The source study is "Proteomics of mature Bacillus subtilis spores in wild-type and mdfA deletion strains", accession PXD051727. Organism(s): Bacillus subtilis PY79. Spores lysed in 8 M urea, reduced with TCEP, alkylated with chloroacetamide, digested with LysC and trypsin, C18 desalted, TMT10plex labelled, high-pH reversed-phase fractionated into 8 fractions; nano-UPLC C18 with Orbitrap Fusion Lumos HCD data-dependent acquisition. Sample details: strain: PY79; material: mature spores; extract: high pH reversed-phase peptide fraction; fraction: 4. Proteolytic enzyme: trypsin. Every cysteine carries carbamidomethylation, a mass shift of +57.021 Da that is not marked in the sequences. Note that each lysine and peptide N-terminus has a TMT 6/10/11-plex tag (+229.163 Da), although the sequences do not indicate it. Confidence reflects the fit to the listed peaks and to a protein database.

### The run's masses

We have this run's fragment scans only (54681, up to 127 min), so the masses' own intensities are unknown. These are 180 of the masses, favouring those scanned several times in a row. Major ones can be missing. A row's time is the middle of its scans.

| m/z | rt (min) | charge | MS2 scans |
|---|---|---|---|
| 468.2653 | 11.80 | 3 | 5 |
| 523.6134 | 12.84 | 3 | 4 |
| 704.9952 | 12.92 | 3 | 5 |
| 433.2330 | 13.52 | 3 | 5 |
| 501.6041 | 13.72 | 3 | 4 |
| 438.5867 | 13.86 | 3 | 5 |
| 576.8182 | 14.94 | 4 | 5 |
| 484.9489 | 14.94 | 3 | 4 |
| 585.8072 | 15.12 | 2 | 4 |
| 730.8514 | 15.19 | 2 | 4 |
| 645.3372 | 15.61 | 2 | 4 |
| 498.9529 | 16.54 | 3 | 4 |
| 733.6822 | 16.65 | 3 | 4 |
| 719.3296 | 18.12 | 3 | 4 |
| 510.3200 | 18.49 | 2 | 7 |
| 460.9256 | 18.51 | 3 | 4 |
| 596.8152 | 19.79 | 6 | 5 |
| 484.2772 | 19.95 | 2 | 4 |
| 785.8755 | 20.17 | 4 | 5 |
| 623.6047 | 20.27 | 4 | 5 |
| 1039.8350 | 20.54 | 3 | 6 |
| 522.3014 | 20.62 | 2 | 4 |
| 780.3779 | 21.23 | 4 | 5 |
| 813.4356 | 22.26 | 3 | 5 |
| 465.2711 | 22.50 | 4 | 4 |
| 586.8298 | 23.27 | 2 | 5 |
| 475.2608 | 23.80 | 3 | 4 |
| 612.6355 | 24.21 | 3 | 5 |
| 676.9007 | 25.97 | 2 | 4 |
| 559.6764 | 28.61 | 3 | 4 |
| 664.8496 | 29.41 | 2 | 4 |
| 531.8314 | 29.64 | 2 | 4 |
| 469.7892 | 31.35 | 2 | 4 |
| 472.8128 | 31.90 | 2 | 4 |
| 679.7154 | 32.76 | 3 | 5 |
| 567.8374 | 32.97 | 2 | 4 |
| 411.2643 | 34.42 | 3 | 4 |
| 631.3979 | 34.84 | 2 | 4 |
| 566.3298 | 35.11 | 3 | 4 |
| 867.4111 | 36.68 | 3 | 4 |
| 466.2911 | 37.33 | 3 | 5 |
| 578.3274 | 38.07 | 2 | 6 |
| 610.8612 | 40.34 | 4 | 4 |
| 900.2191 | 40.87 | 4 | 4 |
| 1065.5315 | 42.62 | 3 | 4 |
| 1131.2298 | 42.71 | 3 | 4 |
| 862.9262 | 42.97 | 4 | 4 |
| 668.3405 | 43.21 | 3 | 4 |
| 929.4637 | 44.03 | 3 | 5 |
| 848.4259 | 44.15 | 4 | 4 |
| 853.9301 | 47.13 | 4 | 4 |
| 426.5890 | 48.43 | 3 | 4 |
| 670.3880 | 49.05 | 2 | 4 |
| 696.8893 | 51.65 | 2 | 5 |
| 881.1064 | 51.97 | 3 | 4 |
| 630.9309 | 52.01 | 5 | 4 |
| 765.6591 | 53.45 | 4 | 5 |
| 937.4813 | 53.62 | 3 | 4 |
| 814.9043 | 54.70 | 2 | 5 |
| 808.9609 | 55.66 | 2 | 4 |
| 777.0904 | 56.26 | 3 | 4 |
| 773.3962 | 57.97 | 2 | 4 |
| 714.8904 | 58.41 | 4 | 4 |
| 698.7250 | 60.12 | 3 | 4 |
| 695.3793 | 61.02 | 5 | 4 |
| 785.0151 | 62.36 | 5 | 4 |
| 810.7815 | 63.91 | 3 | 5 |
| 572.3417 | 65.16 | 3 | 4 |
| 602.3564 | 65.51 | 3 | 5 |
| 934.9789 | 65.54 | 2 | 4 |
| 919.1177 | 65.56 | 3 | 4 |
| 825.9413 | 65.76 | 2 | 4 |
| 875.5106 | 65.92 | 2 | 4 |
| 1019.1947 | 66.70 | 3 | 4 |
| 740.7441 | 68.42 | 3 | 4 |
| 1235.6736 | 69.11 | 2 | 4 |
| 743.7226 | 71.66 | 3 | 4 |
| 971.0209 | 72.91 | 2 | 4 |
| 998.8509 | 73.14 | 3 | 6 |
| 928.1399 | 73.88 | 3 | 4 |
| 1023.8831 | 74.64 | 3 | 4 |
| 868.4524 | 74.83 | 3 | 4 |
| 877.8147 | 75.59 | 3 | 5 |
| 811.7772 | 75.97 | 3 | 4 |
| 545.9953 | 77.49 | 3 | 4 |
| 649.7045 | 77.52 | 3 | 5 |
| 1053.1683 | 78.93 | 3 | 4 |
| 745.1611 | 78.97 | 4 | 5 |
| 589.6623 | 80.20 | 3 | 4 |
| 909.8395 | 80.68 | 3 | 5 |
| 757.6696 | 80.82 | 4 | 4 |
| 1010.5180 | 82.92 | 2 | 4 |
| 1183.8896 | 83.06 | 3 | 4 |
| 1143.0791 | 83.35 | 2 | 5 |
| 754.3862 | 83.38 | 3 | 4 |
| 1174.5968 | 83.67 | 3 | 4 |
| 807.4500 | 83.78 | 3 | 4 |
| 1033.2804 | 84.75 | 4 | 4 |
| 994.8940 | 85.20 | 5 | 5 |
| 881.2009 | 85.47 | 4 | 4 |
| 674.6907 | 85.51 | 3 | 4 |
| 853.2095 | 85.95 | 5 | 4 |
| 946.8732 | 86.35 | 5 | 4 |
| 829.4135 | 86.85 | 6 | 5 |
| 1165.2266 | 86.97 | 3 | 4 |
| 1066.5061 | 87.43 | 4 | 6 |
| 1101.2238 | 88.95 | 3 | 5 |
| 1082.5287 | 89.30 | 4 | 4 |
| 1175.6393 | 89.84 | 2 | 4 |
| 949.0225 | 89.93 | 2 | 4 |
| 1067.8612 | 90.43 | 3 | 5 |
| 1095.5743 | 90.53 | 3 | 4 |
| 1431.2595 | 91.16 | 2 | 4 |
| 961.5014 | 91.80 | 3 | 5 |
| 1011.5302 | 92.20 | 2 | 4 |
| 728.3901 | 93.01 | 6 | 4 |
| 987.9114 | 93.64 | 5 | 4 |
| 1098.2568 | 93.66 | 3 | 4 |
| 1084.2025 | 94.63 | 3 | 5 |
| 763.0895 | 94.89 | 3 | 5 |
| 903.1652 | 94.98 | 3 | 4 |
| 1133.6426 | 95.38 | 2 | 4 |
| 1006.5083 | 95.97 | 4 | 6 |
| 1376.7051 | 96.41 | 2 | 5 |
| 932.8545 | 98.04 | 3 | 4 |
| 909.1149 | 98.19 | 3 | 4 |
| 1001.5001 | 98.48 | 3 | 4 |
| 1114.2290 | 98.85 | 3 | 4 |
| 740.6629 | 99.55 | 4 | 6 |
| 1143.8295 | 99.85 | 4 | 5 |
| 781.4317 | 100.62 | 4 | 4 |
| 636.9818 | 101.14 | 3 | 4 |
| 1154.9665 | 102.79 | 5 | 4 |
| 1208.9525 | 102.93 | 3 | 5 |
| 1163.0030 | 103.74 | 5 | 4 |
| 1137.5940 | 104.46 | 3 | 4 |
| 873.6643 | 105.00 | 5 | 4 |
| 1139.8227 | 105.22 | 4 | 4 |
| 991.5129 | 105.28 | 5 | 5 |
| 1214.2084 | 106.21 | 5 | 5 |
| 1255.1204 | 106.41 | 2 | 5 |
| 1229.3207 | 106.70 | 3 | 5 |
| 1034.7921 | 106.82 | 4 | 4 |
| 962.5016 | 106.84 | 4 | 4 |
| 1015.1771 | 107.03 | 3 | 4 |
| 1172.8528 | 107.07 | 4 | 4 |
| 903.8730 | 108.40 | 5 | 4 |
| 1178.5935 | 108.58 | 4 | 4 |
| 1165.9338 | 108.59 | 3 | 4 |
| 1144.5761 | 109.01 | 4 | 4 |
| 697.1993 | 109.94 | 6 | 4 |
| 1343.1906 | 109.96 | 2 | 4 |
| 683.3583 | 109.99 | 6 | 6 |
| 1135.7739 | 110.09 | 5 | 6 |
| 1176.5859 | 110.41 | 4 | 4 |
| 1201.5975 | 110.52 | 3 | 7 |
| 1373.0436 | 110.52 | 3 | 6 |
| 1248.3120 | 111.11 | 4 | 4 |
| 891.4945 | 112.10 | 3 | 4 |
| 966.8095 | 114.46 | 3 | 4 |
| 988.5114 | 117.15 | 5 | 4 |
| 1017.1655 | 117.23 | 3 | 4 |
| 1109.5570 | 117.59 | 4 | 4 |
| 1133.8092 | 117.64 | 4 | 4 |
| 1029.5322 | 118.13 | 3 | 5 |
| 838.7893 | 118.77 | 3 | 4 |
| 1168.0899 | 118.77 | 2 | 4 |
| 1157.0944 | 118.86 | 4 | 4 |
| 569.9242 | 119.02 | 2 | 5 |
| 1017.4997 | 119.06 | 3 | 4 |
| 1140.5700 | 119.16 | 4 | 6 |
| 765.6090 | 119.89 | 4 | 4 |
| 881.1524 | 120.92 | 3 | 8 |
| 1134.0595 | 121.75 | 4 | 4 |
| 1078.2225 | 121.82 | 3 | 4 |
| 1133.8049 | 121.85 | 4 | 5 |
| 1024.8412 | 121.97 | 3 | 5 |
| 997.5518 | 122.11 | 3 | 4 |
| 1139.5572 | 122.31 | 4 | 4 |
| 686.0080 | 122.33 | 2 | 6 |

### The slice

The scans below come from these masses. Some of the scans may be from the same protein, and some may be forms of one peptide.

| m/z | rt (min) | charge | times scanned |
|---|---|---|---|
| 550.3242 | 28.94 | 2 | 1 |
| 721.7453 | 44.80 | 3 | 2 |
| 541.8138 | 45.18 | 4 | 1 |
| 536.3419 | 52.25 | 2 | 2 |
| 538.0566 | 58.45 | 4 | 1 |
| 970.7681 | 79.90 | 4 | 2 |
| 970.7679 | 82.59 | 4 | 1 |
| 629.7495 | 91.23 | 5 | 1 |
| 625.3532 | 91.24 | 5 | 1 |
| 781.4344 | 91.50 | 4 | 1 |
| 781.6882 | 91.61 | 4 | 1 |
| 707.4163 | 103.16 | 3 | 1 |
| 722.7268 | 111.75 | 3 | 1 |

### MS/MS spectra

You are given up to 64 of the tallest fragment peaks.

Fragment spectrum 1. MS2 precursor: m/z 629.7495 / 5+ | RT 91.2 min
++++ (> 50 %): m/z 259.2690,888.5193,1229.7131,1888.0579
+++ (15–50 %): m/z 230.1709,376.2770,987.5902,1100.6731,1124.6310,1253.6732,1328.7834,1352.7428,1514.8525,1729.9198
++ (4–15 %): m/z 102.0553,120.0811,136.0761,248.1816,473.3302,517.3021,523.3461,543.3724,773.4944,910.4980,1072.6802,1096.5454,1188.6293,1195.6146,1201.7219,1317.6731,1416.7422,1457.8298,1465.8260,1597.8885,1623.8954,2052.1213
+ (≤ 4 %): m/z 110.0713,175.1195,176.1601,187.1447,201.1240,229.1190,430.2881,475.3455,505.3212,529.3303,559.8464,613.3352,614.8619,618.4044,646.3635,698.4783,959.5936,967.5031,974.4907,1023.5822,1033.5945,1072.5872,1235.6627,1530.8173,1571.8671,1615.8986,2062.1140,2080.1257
Best match: AKDDVIEVEGTIVETLPNAM(+15.99)FK with a sodium ion in place of a proton (+21.982 Da) (unlocalised) (prob. 90%)
Source protein: Translation initiation factor IF-1 (infA, P20458)
Peak assignments:
- imm E, 102.0553
- imm F, 120.0811
- int(EV-CO), 201.1240
- int(EV), 229.1190
- cleaved tag, 230.1709
- y1, 376.2770
- y2, 523.3461
- b3, 773.4944
- b4, 888.5193
- a5, 959.5936
- b5, 987.5902
- a6, 1072.6802
- b6, 1100.6731
- a7, 1201.7219
- b7, 1229.7131
- y9-CH4SO, 1253.6732
- y9, 1317.6731
- b8, 1328.7834
- y10-CH4SO, 1352.7428
- y10, 1416.7422
- b9, 1457.8298
- y11-CH4SO, 1465.8260
- b10, 1514.8525
- b11-H2O, 1597.8885
- b11, 1615.8986
- y13-CH4SO, 1623.8954
- a15, 2052.1213
- b15-H2O, 2062.1140
- b15, 2080.1257

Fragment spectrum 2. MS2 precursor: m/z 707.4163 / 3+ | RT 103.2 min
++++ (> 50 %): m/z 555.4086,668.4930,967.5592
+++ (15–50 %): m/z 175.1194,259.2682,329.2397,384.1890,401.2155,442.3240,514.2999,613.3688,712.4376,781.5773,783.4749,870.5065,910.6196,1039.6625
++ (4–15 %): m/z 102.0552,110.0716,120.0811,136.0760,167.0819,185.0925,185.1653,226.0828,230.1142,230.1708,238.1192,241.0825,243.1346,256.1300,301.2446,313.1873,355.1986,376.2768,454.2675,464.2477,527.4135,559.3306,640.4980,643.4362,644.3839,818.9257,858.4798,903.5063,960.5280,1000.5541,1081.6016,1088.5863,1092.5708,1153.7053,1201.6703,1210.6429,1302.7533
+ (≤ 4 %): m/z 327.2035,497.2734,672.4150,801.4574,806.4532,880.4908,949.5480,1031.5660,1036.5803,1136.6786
Best match: VLLILEENPSAVVLPER (prob. 90%)
Source protein: Catechol-2,3-dioxygenase (catE, P54721)
Peak assignments:
- imm E, 102.0552
- int(PS-H2O), 167.0819
- y1, 175.1194
- int(PS), 185.0925
- cleaved tag, 230.1708
- int(PSA-H2O), 238.1192
- int(LE), 243.1346
- int(PSA), 256.1300
- a1, 301.2446
- b1, 329.2397
- int(PSAV), 355.1986
- y3-NH3, 384.1890
- y3, 401.2155
- b2, 442.3240
- int(PSAVV), 454.2675
- y4-NH3, 497.2734
- y4, 514.2999
- a3, 527.4135
- b3, 555.4086
- y5, 613.3688
- a4, 640.4980
- b4, 668.4930
- y6, 712.4376
- b5, 781.5773
- y7, 783.4749
- y8, 870.5065
- b6, 910.6196
- y9-H2O, 949.5480
- y9, 967.5592
- b7, 1039.6625
- y10, 1081.6016
- b8-NH3, 1136.6786
- b8, 1153.7053
- y11, 1210.6429

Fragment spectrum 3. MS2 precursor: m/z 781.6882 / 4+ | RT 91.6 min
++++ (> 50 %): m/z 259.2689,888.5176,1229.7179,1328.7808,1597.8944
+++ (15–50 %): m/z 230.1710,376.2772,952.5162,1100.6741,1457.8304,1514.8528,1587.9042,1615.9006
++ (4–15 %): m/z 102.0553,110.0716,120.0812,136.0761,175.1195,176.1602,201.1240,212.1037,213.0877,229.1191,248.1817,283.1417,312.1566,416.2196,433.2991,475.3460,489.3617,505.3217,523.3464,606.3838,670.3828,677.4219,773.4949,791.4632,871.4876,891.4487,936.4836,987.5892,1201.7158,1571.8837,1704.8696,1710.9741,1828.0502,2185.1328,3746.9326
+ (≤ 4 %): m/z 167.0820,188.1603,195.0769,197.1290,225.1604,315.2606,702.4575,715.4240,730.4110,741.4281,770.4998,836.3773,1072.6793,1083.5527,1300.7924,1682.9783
Best match: AKDDVIEVEGTIVETLPNAM(+15.99)FK isolated at M+1 (prob. 99%)
Source protein: Translation initiation factor IF-1 (infA, P20458)
Peak assignments:
- imm E, 102.0553
- imm F, 120.0812
- int(EV-CO), 201.1240
- int(PN), 212.1037
- int(EV), 229.1191
- cleaved tag, 230.1710
- int(PNA), 283.1417
- y1, 376.2772
- y2, 523.3464
- y3-CH4SO, 606.3838
- y3, 670.3828
- y4-CH4SO, 677.4219
- b3, 773.4949
- y5-CH4SO, 791.4632
- b4-NH3, 871.4876
- b4, 888.5176
- y6, 952.5162
- b5, 987.5892
- a6, 1072.6793
- b6, 1100.6741
- a7, 1201.7158
- b7, 1229.7179
- a8, 1300.7924
- b8, 1328.7808
- b9, 1457.8304
- b10, 1514.8528
- a11, 1587.9042
- b11-H2O, 1597.8944
- b11, 1615.9006
- b12-H2O, 1710.9741
- b13, 1828.0502

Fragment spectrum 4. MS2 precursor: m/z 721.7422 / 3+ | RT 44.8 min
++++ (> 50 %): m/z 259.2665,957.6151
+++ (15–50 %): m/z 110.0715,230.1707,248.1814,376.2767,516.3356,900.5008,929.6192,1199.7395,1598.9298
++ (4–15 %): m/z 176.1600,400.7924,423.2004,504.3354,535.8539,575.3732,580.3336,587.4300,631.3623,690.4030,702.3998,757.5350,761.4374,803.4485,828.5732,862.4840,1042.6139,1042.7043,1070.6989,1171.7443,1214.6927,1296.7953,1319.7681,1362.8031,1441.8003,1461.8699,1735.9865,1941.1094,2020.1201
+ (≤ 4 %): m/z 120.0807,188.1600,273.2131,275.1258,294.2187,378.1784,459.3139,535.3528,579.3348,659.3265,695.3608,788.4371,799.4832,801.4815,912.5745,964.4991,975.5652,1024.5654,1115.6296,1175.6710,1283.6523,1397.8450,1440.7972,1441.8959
Best match: KLGAEIEPTADGM(+15.99)K (prob. 90%)
Source protein: 3-phosphoshikimate 1-carboxyvinyltransferase (aroA, P20691)
Peak assignments:
- cleaved tag, 230.1707
- b1 2+, 294.2187
- y1, 376.2767
- y2-CH4SO, 459.3139
- y3-CH4SO, 516.3356
- b6 2+, 535.8539
- y3, 580.3336
- b1, 587.4300
- y4-CH4SO, 631.3623
- y10-H2O 2+, 659.3265
- y4, 695.3608
- y5-CH4SO, 702.3998
- b3, 757.5350
- y6-CH4SO, 803.4485
- b4, 828.5732
- y7-CH4SO, 900.5008
- a5, 929.6192
- b5, 957.6151
- y7, 964.4991
- a6, 1042.7043
- b6, 1070.6989
- a7, 1171.7443
- b7, 1199.7395
- b8, 1296.7953
- b9, 1397.8450

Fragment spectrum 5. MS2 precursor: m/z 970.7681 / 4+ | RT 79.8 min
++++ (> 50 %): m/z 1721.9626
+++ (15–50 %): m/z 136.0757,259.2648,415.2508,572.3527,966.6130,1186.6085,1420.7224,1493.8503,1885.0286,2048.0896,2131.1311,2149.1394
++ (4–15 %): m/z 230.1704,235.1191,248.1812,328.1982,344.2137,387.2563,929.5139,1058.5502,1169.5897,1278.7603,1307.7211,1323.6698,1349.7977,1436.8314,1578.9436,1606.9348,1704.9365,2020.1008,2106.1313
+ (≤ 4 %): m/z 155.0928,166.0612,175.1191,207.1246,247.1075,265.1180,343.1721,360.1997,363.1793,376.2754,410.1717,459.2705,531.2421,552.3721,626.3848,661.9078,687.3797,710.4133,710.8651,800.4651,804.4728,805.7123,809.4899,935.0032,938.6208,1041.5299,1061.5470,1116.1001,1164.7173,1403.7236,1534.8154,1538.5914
Best match: NAPPKPTNASGLDYYTVVLPHQEELDLVANR (prob. 99%)
Source protein: Catechol-2,3-dioxygenase (catE, P54721)
Peak assignments:
- imm Y, 136.0757
- y1, 175.1191
- int(PH-CO), 207.1246
- cleaved tag, 230.1704
- int(PH), 235.1191
- int(YT-H2O), 247.1075
- int(YT), 265.1180
- y3-NH3, 343.1721
- b1, 344.2137
- y3, 360.1997
- int(PHQ), 363.1793
- a2, 387.2563
- b2, 415.2508
- y4, 459.2705
- int(PPK), 552.3721
- y5, 572.3527
- y6, 687.3797
- y12 2+, 710.8651
- y7, 800.4651
- y8, 929.5139
- a5, 938.6208
- b5, 966.6130
- y9-NH3, 1041.5299
- y9, 1058.5502
- b17-NH3 2+, 1116.1001
- b7, 1164.7173
- y10-NH3, 1169.5897
- y10, 1186.6085
- b8, 1278.7603
- y11, 1323.6698
- b9, 1349.7977
- y12, 1420.7224
- b10, 1436.8314
- b11, 1493.8503
- a12, 1578.9436
- b12, 1606.9348
- b13-NH3, 1704.9365
- b13, 1721.9626
- b14, 1885.0286
- a15, 2020.1008
- b15, 2048.0896
- b16-H2O, 2131.1311
- b16, 2149.1394

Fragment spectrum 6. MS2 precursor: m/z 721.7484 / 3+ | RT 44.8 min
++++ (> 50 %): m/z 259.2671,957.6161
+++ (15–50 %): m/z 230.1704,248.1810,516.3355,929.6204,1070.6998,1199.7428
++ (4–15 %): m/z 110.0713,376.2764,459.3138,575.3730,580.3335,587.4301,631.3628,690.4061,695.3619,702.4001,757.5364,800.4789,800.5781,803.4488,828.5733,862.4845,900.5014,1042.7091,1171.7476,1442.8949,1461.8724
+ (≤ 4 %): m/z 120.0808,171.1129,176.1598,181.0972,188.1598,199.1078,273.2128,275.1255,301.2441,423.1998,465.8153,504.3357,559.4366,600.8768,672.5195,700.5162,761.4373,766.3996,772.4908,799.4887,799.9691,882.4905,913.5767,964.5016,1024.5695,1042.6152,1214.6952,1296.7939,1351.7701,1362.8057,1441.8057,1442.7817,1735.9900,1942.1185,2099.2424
Same precursor as scan 4 and at about the same time. Shared peaks include scan 4's b5, b6, b7, b8, y1, y3, y4 and y7.
Best match: KLGAEIEPTADGM(+15.99)K (prob. 99%)
Source protein: 3-phosphoshikimate 1-carboxyvinyltransferase (aroA, P20691)
Peak assignments:
- cleaved tag, 230.1704
- y1, 376.2764
- y2-CH4SO, 459.3138
- y3-CH4SO, 516.3355
- a1, 559.4366
- y3, 580.3335
- b1, 587.4301
- y4-CH4SO, 631.3628
- a2, 672.5195
- y4, 695.3619
- b2, 700.5162
- y5-CH4SO, 702.4001
- b3, 757.5364
- y5, 766.3996
- a4, 800.5781
- y6-CH4SO, 803.4488
- b4, 828.5733
- y7-CH4SO, 900.5014
- a5, 929.6204
- b5, 957.6161
- y7, 964.5016
- a6, 1042.7091
- b6, 1070.6998
- a7, 1171.7476
- b7, 1199.7428
- b8, 1296.7939

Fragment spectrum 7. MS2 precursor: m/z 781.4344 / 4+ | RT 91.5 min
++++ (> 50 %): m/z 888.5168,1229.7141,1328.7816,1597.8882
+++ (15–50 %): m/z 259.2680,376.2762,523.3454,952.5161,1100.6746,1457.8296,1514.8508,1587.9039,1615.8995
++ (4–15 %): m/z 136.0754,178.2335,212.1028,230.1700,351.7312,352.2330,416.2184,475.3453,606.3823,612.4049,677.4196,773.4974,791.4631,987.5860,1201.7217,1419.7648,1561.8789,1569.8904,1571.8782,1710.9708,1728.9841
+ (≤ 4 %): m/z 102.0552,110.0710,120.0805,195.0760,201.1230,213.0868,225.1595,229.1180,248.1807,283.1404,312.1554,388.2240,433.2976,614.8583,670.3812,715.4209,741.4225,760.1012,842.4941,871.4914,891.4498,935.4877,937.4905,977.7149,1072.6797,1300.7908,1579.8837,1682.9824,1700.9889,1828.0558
Against scan 1, the neutral mass is about 22.00 Da lighter. Shared peaks include scan 1's b6, b7, b8, b9, b10, b11, y1 and y2.
Best match: AKDDVIEVEGTIVETLPNAM(+15.99)FK (prob. 99%)
Source protein: Translation initiation factor IF-1 (infA, P20458)
Peak assignments:
- imm E, 102.0552
- imm F, 120.0805
- int(EV-CO), 201.1230
- int(PN), 212.1028
- int(EV), 229.1180
- cleaved tag, 230.1700
- int(PNA), 283.1404
- y1, 376.2762
- y2, 523.3454
- y3-CH4SO, 606.3823
- y3, 670.3812
- y4-CH4SO, 677.4196
- y4, 741.4225
- b3, 773.4974
- y5-CH4SO, 791.4631
- b4-NH3, 871.4914
- b4, 888.5168
- y6-NH3, 935.4877
- y6, 952.5161
- b5, 987.5860
- a6, 1072.6797
- b6, 1100.6746
- a7, 1201.7217
- b7, 1229.7141
- a8, 1300.7908
- b8, 1328.7816
- b9, 1457.8296
- b10, 1514.8508
- precursor 2+, 1561.8789
- a11, 1587.9039
- b11-H2O, 1597.8882
- b11, 1615.8995
- a12, 1700.9889
- b12-H2O, 1710.9708
- b12, 1728.9841
- b13, 1828.0558

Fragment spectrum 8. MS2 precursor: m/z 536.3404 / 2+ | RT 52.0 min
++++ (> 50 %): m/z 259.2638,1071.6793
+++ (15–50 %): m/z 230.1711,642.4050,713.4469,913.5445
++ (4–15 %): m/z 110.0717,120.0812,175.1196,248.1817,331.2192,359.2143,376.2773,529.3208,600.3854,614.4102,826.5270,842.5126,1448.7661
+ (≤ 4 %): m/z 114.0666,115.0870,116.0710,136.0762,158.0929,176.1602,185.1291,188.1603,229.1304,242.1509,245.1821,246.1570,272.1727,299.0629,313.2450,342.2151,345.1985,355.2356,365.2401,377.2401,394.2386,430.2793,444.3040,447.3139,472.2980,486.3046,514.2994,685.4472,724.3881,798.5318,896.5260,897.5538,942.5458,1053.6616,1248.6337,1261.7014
Best match: ELGIALAR (prob. 99%)
Source protein: Catechol-2,3-dioxygenase (catE, P54721)
Peak assignments:
- y1-NH3, 158.0929
- y1, 175.1196
- y2-NH3, 229.1304
- cleaved tag, 230.1711
- int(GIA), 242.1509
- y2, 246.1570
- a1, 331.2192
- y3-NH3, 342.2151
- int(LGIA), 355.2356
- b1, 359.2143
- y4, 430.2793
- a2, 444.3040
- b2, 472.2980
- b3, 529.3208
- y6, 600.3854
- a4, 614.4102
- b4, 642.4050
- a5, 685.4472
- b5, 713.4469
- a6, 798.5318
- b6, 826.5270
- precursor, 1071.6793

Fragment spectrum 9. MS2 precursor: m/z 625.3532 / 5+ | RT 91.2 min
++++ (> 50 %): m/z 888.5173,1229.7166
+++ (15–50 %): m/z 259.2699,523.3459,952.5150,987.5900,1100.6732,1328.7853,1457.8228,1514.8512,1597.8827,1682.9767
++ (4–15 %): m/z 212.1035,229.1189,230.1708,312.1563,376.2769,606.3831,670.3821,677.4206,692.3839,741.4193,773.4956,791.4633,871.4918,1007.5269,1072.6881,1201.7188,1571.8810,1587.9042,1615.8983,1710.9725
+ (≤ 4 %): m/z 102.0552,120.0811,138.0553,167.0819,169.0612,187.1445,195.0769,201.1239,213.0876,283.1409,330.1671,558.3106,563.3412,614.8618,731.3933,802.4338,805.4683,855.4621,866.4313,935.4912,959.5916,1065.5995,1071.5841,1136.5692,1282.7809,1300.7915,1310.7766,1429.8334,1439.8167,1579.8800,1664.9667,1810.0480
The same neutral mass as scan 7, at another charge and at about the same time. Shared peaks include that scan's b9, b10, b11, y1, y2, y3, y4 and y6.
Best match: AKDDVIEVEGTIVETLPNAM(+15.99)FK (prob. 99%)
Source protein: Translation initiation factor IF-1 (infA, P20458)
Peak assignments:
- imm E, 102.0552
- imm F, 120.0811
- int(EV-CO), 201.1239
- int(PN), 212.1035
- int(EV), 229.1189
- cleaved tag, 230.1708
- int(PNA), 283.1409
- int(VET-H2O), 312.1563
- int(VET), 330.1671
- y1, 376.2769
- y2, 523.3459
- y3-CH4SO, 606.3831
- y3, 670.3821
- y4-CH4SO, 677.4206
- y4, 741.4193
- b3, 773.4956
- y5-CH4SO, 791.4633
- y5, 855.4621
- b4-NH3, 871.4918
- b4, 888.5173
- y6-NH3, 935.4912
- y6, 952.5150
- a5, 959.5916
- b5, 987.5900
- y7, 1065.5995
- b6, 1100.6732
- a7, 1201.7188
- b7, 1229.7166
- a8, 1300.7915
- b8-H2O, 1310.7766
- b8, 1328.7853
- a9, 1429.8334
- b9-H2O, 1439.8167
- b9, 1457.8228
- b10, 1514.8512
- a11, 1587.9042
- b11-H2O, 1597.8827
- b11, 1615.8983
- b12-H2O, 1710.9725
- b13-H2O, 1810.0480

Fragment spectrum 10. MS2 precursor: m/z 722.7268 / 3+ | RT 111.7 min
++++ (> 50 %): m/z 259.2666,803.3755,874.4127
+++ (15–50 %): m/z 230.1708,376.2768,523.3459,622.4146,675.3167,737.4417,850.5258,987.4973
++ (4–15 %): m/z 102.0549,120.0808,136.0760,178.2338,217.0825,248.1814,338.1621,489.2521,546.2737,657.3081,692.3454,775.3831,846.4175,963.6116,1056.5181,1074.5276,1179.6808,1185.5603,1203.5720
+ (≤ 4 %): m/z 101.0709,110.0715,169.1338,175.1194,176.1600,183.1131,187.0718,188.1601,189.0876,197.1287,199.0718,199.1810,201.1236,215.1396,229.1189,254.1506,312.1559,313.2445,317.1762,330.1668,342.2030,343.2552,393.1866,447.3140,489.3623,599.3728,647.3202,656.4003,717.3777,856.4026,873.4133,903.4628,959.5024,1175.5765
Best match: SGDGEQAISELLDVFK (prob. 99%)
Source protein: Copper-sensing transcriptional repressor CsoR (csoR, O32222)
Peak assignments:
- imm Q, 101.0709
- imm E, 102.0549
- imm F, 120.0808
- int(IS-H2O), 183.1131
- int(GE), 187.0718
- int(SE-CO), 189.0876
- int(SE-H2O), 199.0718
- int(IS), 201.1236
- int(SE), 217.0825
- int(LD), 229.1189
- cleaved tag, 230.1708
- int(ISE-H2O), 312.1559
- int(ISE), 330.1668
- int(LLD), 342.2030
- y1, 376.2768
- b3, 489.2521
- y2, 523.3459
- b4, 546.2737
- y3, 622.4146
- a5, 647.3202
- b5-H2O, 657.3081
- b5, 675.3167
- y4, 737.4417
- a6, 775.3831
- b6, 803.3755
- a7, 846.4175
- y5, 850.5258
- b7-H2O, 856.4026
- b7, 874.4127
- a8, 959.5024
- y6, 963.6116
- b8, 987.4973
- b9-H2O, 1056.5181
- b9, 1074.5276
- a10, 1175.5765
- y8, 1179.6808
- b10-H2O, 1185.5603
- b10, 1203.5720

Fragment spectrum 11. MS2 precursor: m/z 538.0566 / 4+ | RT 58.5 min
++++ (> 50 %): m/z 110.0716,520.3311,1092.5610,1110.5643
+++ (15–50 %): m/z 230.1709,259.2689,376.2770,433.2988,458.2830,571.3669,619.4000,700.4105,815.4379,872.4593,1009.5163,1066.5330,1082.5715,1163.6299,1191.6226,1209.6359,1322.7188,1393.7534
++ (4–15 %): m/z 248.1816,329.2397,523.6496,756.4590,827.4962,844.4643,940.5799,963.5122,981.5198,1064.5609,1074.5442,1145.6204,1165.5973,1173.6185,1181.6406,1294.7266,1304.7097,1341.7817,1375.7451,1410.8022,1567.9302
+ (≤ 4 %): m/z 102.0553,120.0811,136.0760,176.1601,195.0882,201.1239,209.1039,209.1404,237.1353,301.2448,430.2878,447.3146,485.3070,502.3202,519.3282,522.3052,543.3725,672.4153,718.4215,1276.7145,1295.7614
Best match: VELEN(+0.98)GHTVLAHVSGK (prob. 99%)
Source protein: Translation initiation factor IF-1 (infA, P20458)
Peak assignments:
- imm E, 102.0553
- imm H, 110.0716
- int(GH), 195.0882
- int(TV), 201.1239
- int(AH), 209.1039
- int(HV-CO), 209.1404
- cleaved tag, 230.1709
- int(HV), 237.1353
- a1, 301.2448
- b1, 329.2397
- y1, 376.2770
- a2, 430.2878
- y2, 433.2988
- b2, 458.2830
- y3-H2O, 502.3202
- y3, 520.3311
- a3, 543.3725
- b3, 571.3669
- y4, 619.4000
- a4, 672.4153
- b4, 700.4105
- y5, 756.4590
- b5, 815.4379
- y6, 827.4962
- a6, 844.4643
- b6, 872.4593
- y7, 940.5799
- a7, 981.5198
- b7, 1009.5163
- a8, 1082.5715
- b8-H2O, 1092.5610
- b8, 1110.5643
- a9, 1181.6406
- b9-H2O, 1191.6226
- b9, 1209.6359
- a10, 1294.7266
- b10-H2O, 1304.7097
- b10, 1322.7188
- b11-H2O, 1375.7451
- b11, 1393.7534

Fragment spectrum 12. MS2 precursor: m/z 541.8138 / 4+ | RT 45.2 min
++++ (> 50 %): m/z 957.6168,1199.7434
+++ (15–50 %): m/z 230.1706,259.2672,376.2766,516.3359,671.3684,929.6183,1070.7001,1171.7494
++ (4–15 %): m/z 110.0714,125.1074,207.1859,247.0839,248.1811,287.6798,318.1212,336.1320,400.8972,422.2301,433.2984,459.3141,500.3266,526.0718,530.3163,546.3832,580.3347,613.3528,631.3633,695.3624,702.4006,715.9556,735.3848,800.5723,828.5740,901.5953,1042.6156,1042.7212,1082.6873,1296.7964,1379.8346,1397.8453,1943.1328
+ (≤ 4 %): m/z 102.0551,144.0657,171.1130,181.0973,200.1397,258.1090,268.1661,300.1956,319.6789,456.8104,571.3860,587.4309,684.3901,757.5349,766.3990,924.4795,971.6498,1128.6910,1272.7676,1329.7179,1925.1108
Best match: KLGAEIEPTADGM(+15.99)K isolated at M+1 (prob. 99%)
Source protein: 3-phosphoshikimate 1-carboxyvinyltransferase (aroA, P20691)
Peak assignments:
- imm E, 102.0551
- int(LG), 171.1130
- cleaved tag, 230.1706
- int(GAE), 258.1090
- y1, 376.2766
- y2-CH4SO, 459.3141
- y3-CH4SO, 516.3359
- y3, 580.3347
- b1, 587.4309
- y4-CH4SO, 631.3633
- y4, 695.3624
- y5-CH4SO, 702.4006
- b3, 757.5349
- y5, 766.3990
- b4, 828.5740
- a5, 929.6183
- b5, 957.6168
- b6, 1070.7001
- a7, 1171.7494
- b7, 1199.7434
- b8, 1296.7964
- b9-H2O, 1379.8346
- b9, 1397.8453

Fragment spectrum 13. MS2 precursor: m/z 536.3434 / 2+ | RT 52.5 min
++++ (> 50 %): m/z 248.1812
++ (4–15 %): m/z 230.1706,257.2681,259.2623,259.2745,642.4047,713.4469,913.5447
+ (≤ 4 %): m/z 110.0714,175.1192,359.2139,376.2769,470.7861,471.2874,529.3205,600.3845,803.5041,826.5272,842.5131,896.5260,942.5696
Same precursor as scan 8. Recurring here: that scan's b1, b3, b4, b5, b6, y1 and y6.
Best match: ELGIALAR (prob. 90%)
Source protein: Catechol-2,3-dioxygenase (catE, P54721)
Peak assignments:
- y1, 175.1192
- cleaved tag, 230.1706
- b1, 359.2139
- b3, 529.3205
- y6, 600.3845
- b4, 642.4047
- b5, 713.4469
- b6, 826.5272

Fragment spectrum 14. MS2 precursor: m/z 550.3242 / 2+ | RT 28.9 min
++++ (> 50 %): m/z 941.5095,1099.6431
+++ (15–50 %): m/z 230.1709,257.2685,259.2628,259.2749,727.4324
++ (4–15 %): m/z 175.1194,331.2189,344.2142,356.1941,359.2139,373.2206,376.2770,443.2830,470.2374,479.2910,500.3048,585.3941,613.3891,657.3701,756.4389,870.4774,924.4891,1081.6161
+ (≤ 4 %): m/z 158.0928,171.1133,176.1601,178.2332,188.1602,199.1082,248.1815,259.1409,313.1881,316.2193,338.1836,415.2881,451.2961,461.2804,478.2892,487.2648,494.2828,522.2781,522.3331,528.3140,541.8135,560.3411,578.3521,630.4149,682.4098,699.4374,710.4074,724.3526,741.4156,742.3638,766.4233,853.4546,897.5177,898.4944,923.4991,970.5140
Best match: NVGLNPTR (prob. 99%)
Source protein: 3-phosphoshikimate 1-carboxyvinyltransferase (aroA, P20691)
Peak assignments:
- y1-NH3, 158.0928
- y1, 175.1194
- cleaved tag, 230.1709
- y2-NH3, 259.1409
- a1, 316.2193
- b1, 344.2142
- y3-NH3, 356.1941
- y3, 373.2206
- a2, 415.2881
- b2, 443.2830
- y4-NH3, 470.2374
- y4, 487.2648
- b3, 500.3048
- precursor-NH3 2+, 541.8135
- a4, 585.3941
- b4, 613.3891
- y6, 657.3701
- a5, 699.4374
- b5-NH3, 710.4074
- b5, 727.4324
- y7, 756.4389
- precursor, 1099.6431

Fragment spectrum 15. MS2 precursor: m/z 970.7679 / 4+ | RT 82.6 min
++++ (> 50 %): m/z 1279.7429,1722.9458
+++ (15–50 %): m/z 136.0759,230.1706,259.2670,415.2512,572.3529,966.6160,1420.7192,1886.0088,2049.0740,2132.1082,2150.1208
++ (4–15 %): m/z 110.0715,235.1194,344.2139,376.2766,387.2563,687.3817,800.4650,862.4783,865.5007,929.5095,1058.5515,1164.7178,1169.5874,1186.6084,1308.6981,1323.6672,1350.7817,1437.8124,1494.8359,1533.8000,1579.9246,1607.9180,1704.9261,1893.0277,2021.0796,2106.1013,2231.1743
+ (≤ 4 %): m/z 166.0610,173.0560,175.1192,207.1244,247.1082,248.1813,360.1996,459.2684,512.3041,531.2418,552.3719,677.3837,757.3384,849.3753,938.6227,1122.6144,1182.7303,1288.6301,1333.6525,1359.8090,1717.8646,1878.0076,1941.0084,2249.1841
The same precursor as scan 5, but 3 min later. Recurring here: scan 5's y5, y6, y7, y8, y9, y10, y11 and y12.
Best match: NAPPKPTNASGLDYYTVVLPHQEELDLVANR (prob. 99%)
Source protein: Catechol-2,3-dioxygenase (catE, P54721)
Peak assignments:
- imm H, 110.0715
- imm Y, 136.0759
- y1, 175.1192
- cleaved tag, 230.1706
- b1, 344.2139
- y3, 360.1996
- a2, 387.2563
- b2, 415.2512
- y4, 459.2684
- b3, 512.3041
- int(PPK), 552.3719
- y5, 572.3529
- y6, 687.3817
- y7, 800.4650
- y8, 929.5095
- a5, 938.6227
- b5, 966.6160
- y9, 1058.5515
- b7, 1164.7178
- y10-NH3, 1169.5874
- y10, 1186.6084
- y11, 1323.6672
- y12, 1420.7192
- y13, 1533.8000
- b13-NH3, 1704.9261
- b16-NH3, 2132.1082
- b17-NH3, 2231.1743

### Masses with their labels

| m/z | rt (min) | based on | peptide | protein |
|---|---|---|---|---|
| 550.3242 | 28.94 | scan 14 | NVGLNPTR | aroA |
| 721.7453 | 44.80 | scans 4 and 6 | KLGAEIEPTADGM(+15.99)K | aroA |
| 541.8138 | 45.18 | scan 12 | KLGAEIEPTADGM(+15.99)K isolated at M+1 | aroA |
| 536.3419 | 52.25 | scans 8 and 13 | ELGIALAR | catE |
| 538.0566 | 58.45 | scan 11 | VELEN(+0.98)GHTVLAHVSGK | infA |
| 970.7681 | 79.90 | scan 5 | NAPPKPTNASGLDYYTVVLPHQEELDLVANR | catE |
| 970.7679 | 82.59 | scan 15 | NAPPKPTNASGLDYYTVVLPHQEELDLVANR | catE |
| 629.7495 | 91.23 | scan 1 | AKDDVIEVEGTIVETLPNAM(+15.99)FK and a sodium ion in place of a proton (+21.982 Da), position not fixed by the fragments | infA |
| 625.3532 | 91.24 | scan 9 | AKDDVIEVEGTIVETLPNAM(+15.99)FK | infA |
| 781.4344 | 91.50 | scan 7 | AKDDVIEVEGTIVETLPNAM(+15.99)FK | infA |
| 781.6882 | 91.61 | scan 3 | AKDDVIEVEGTIVETLPNAM(+15.99)FK isolated at M+1 | infA |
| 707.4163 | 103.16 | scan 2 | VLLILEENPSAVVLPER | catE |
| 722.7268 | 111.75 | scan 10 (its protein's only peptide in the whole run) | SGDGEQAISELLDVFK | csoR (rests on one peptide) |

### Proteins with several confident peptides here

- Scans 1, 3, 7, 9 and 11: 2 peptides of Translation initiation factor IF-1 (infA, P20458). These scans cover residues 2-39 of its 72 residues.
- Scans 2, 5, 8, 13 and 15: 3 peptides of Catechol-2,3-dioxygenase (catE, P54721). These scans cover residues 52-68, 85-92 and 225-255 of its 285 residues.
- Scans 4, 6, 12 and 14: 2 peptides of 3-phosphoshikimate 1-carboxyvinyltransferase (aroA, P20691). These scans cover residues 253-260 and 353-366 of its 428 residues.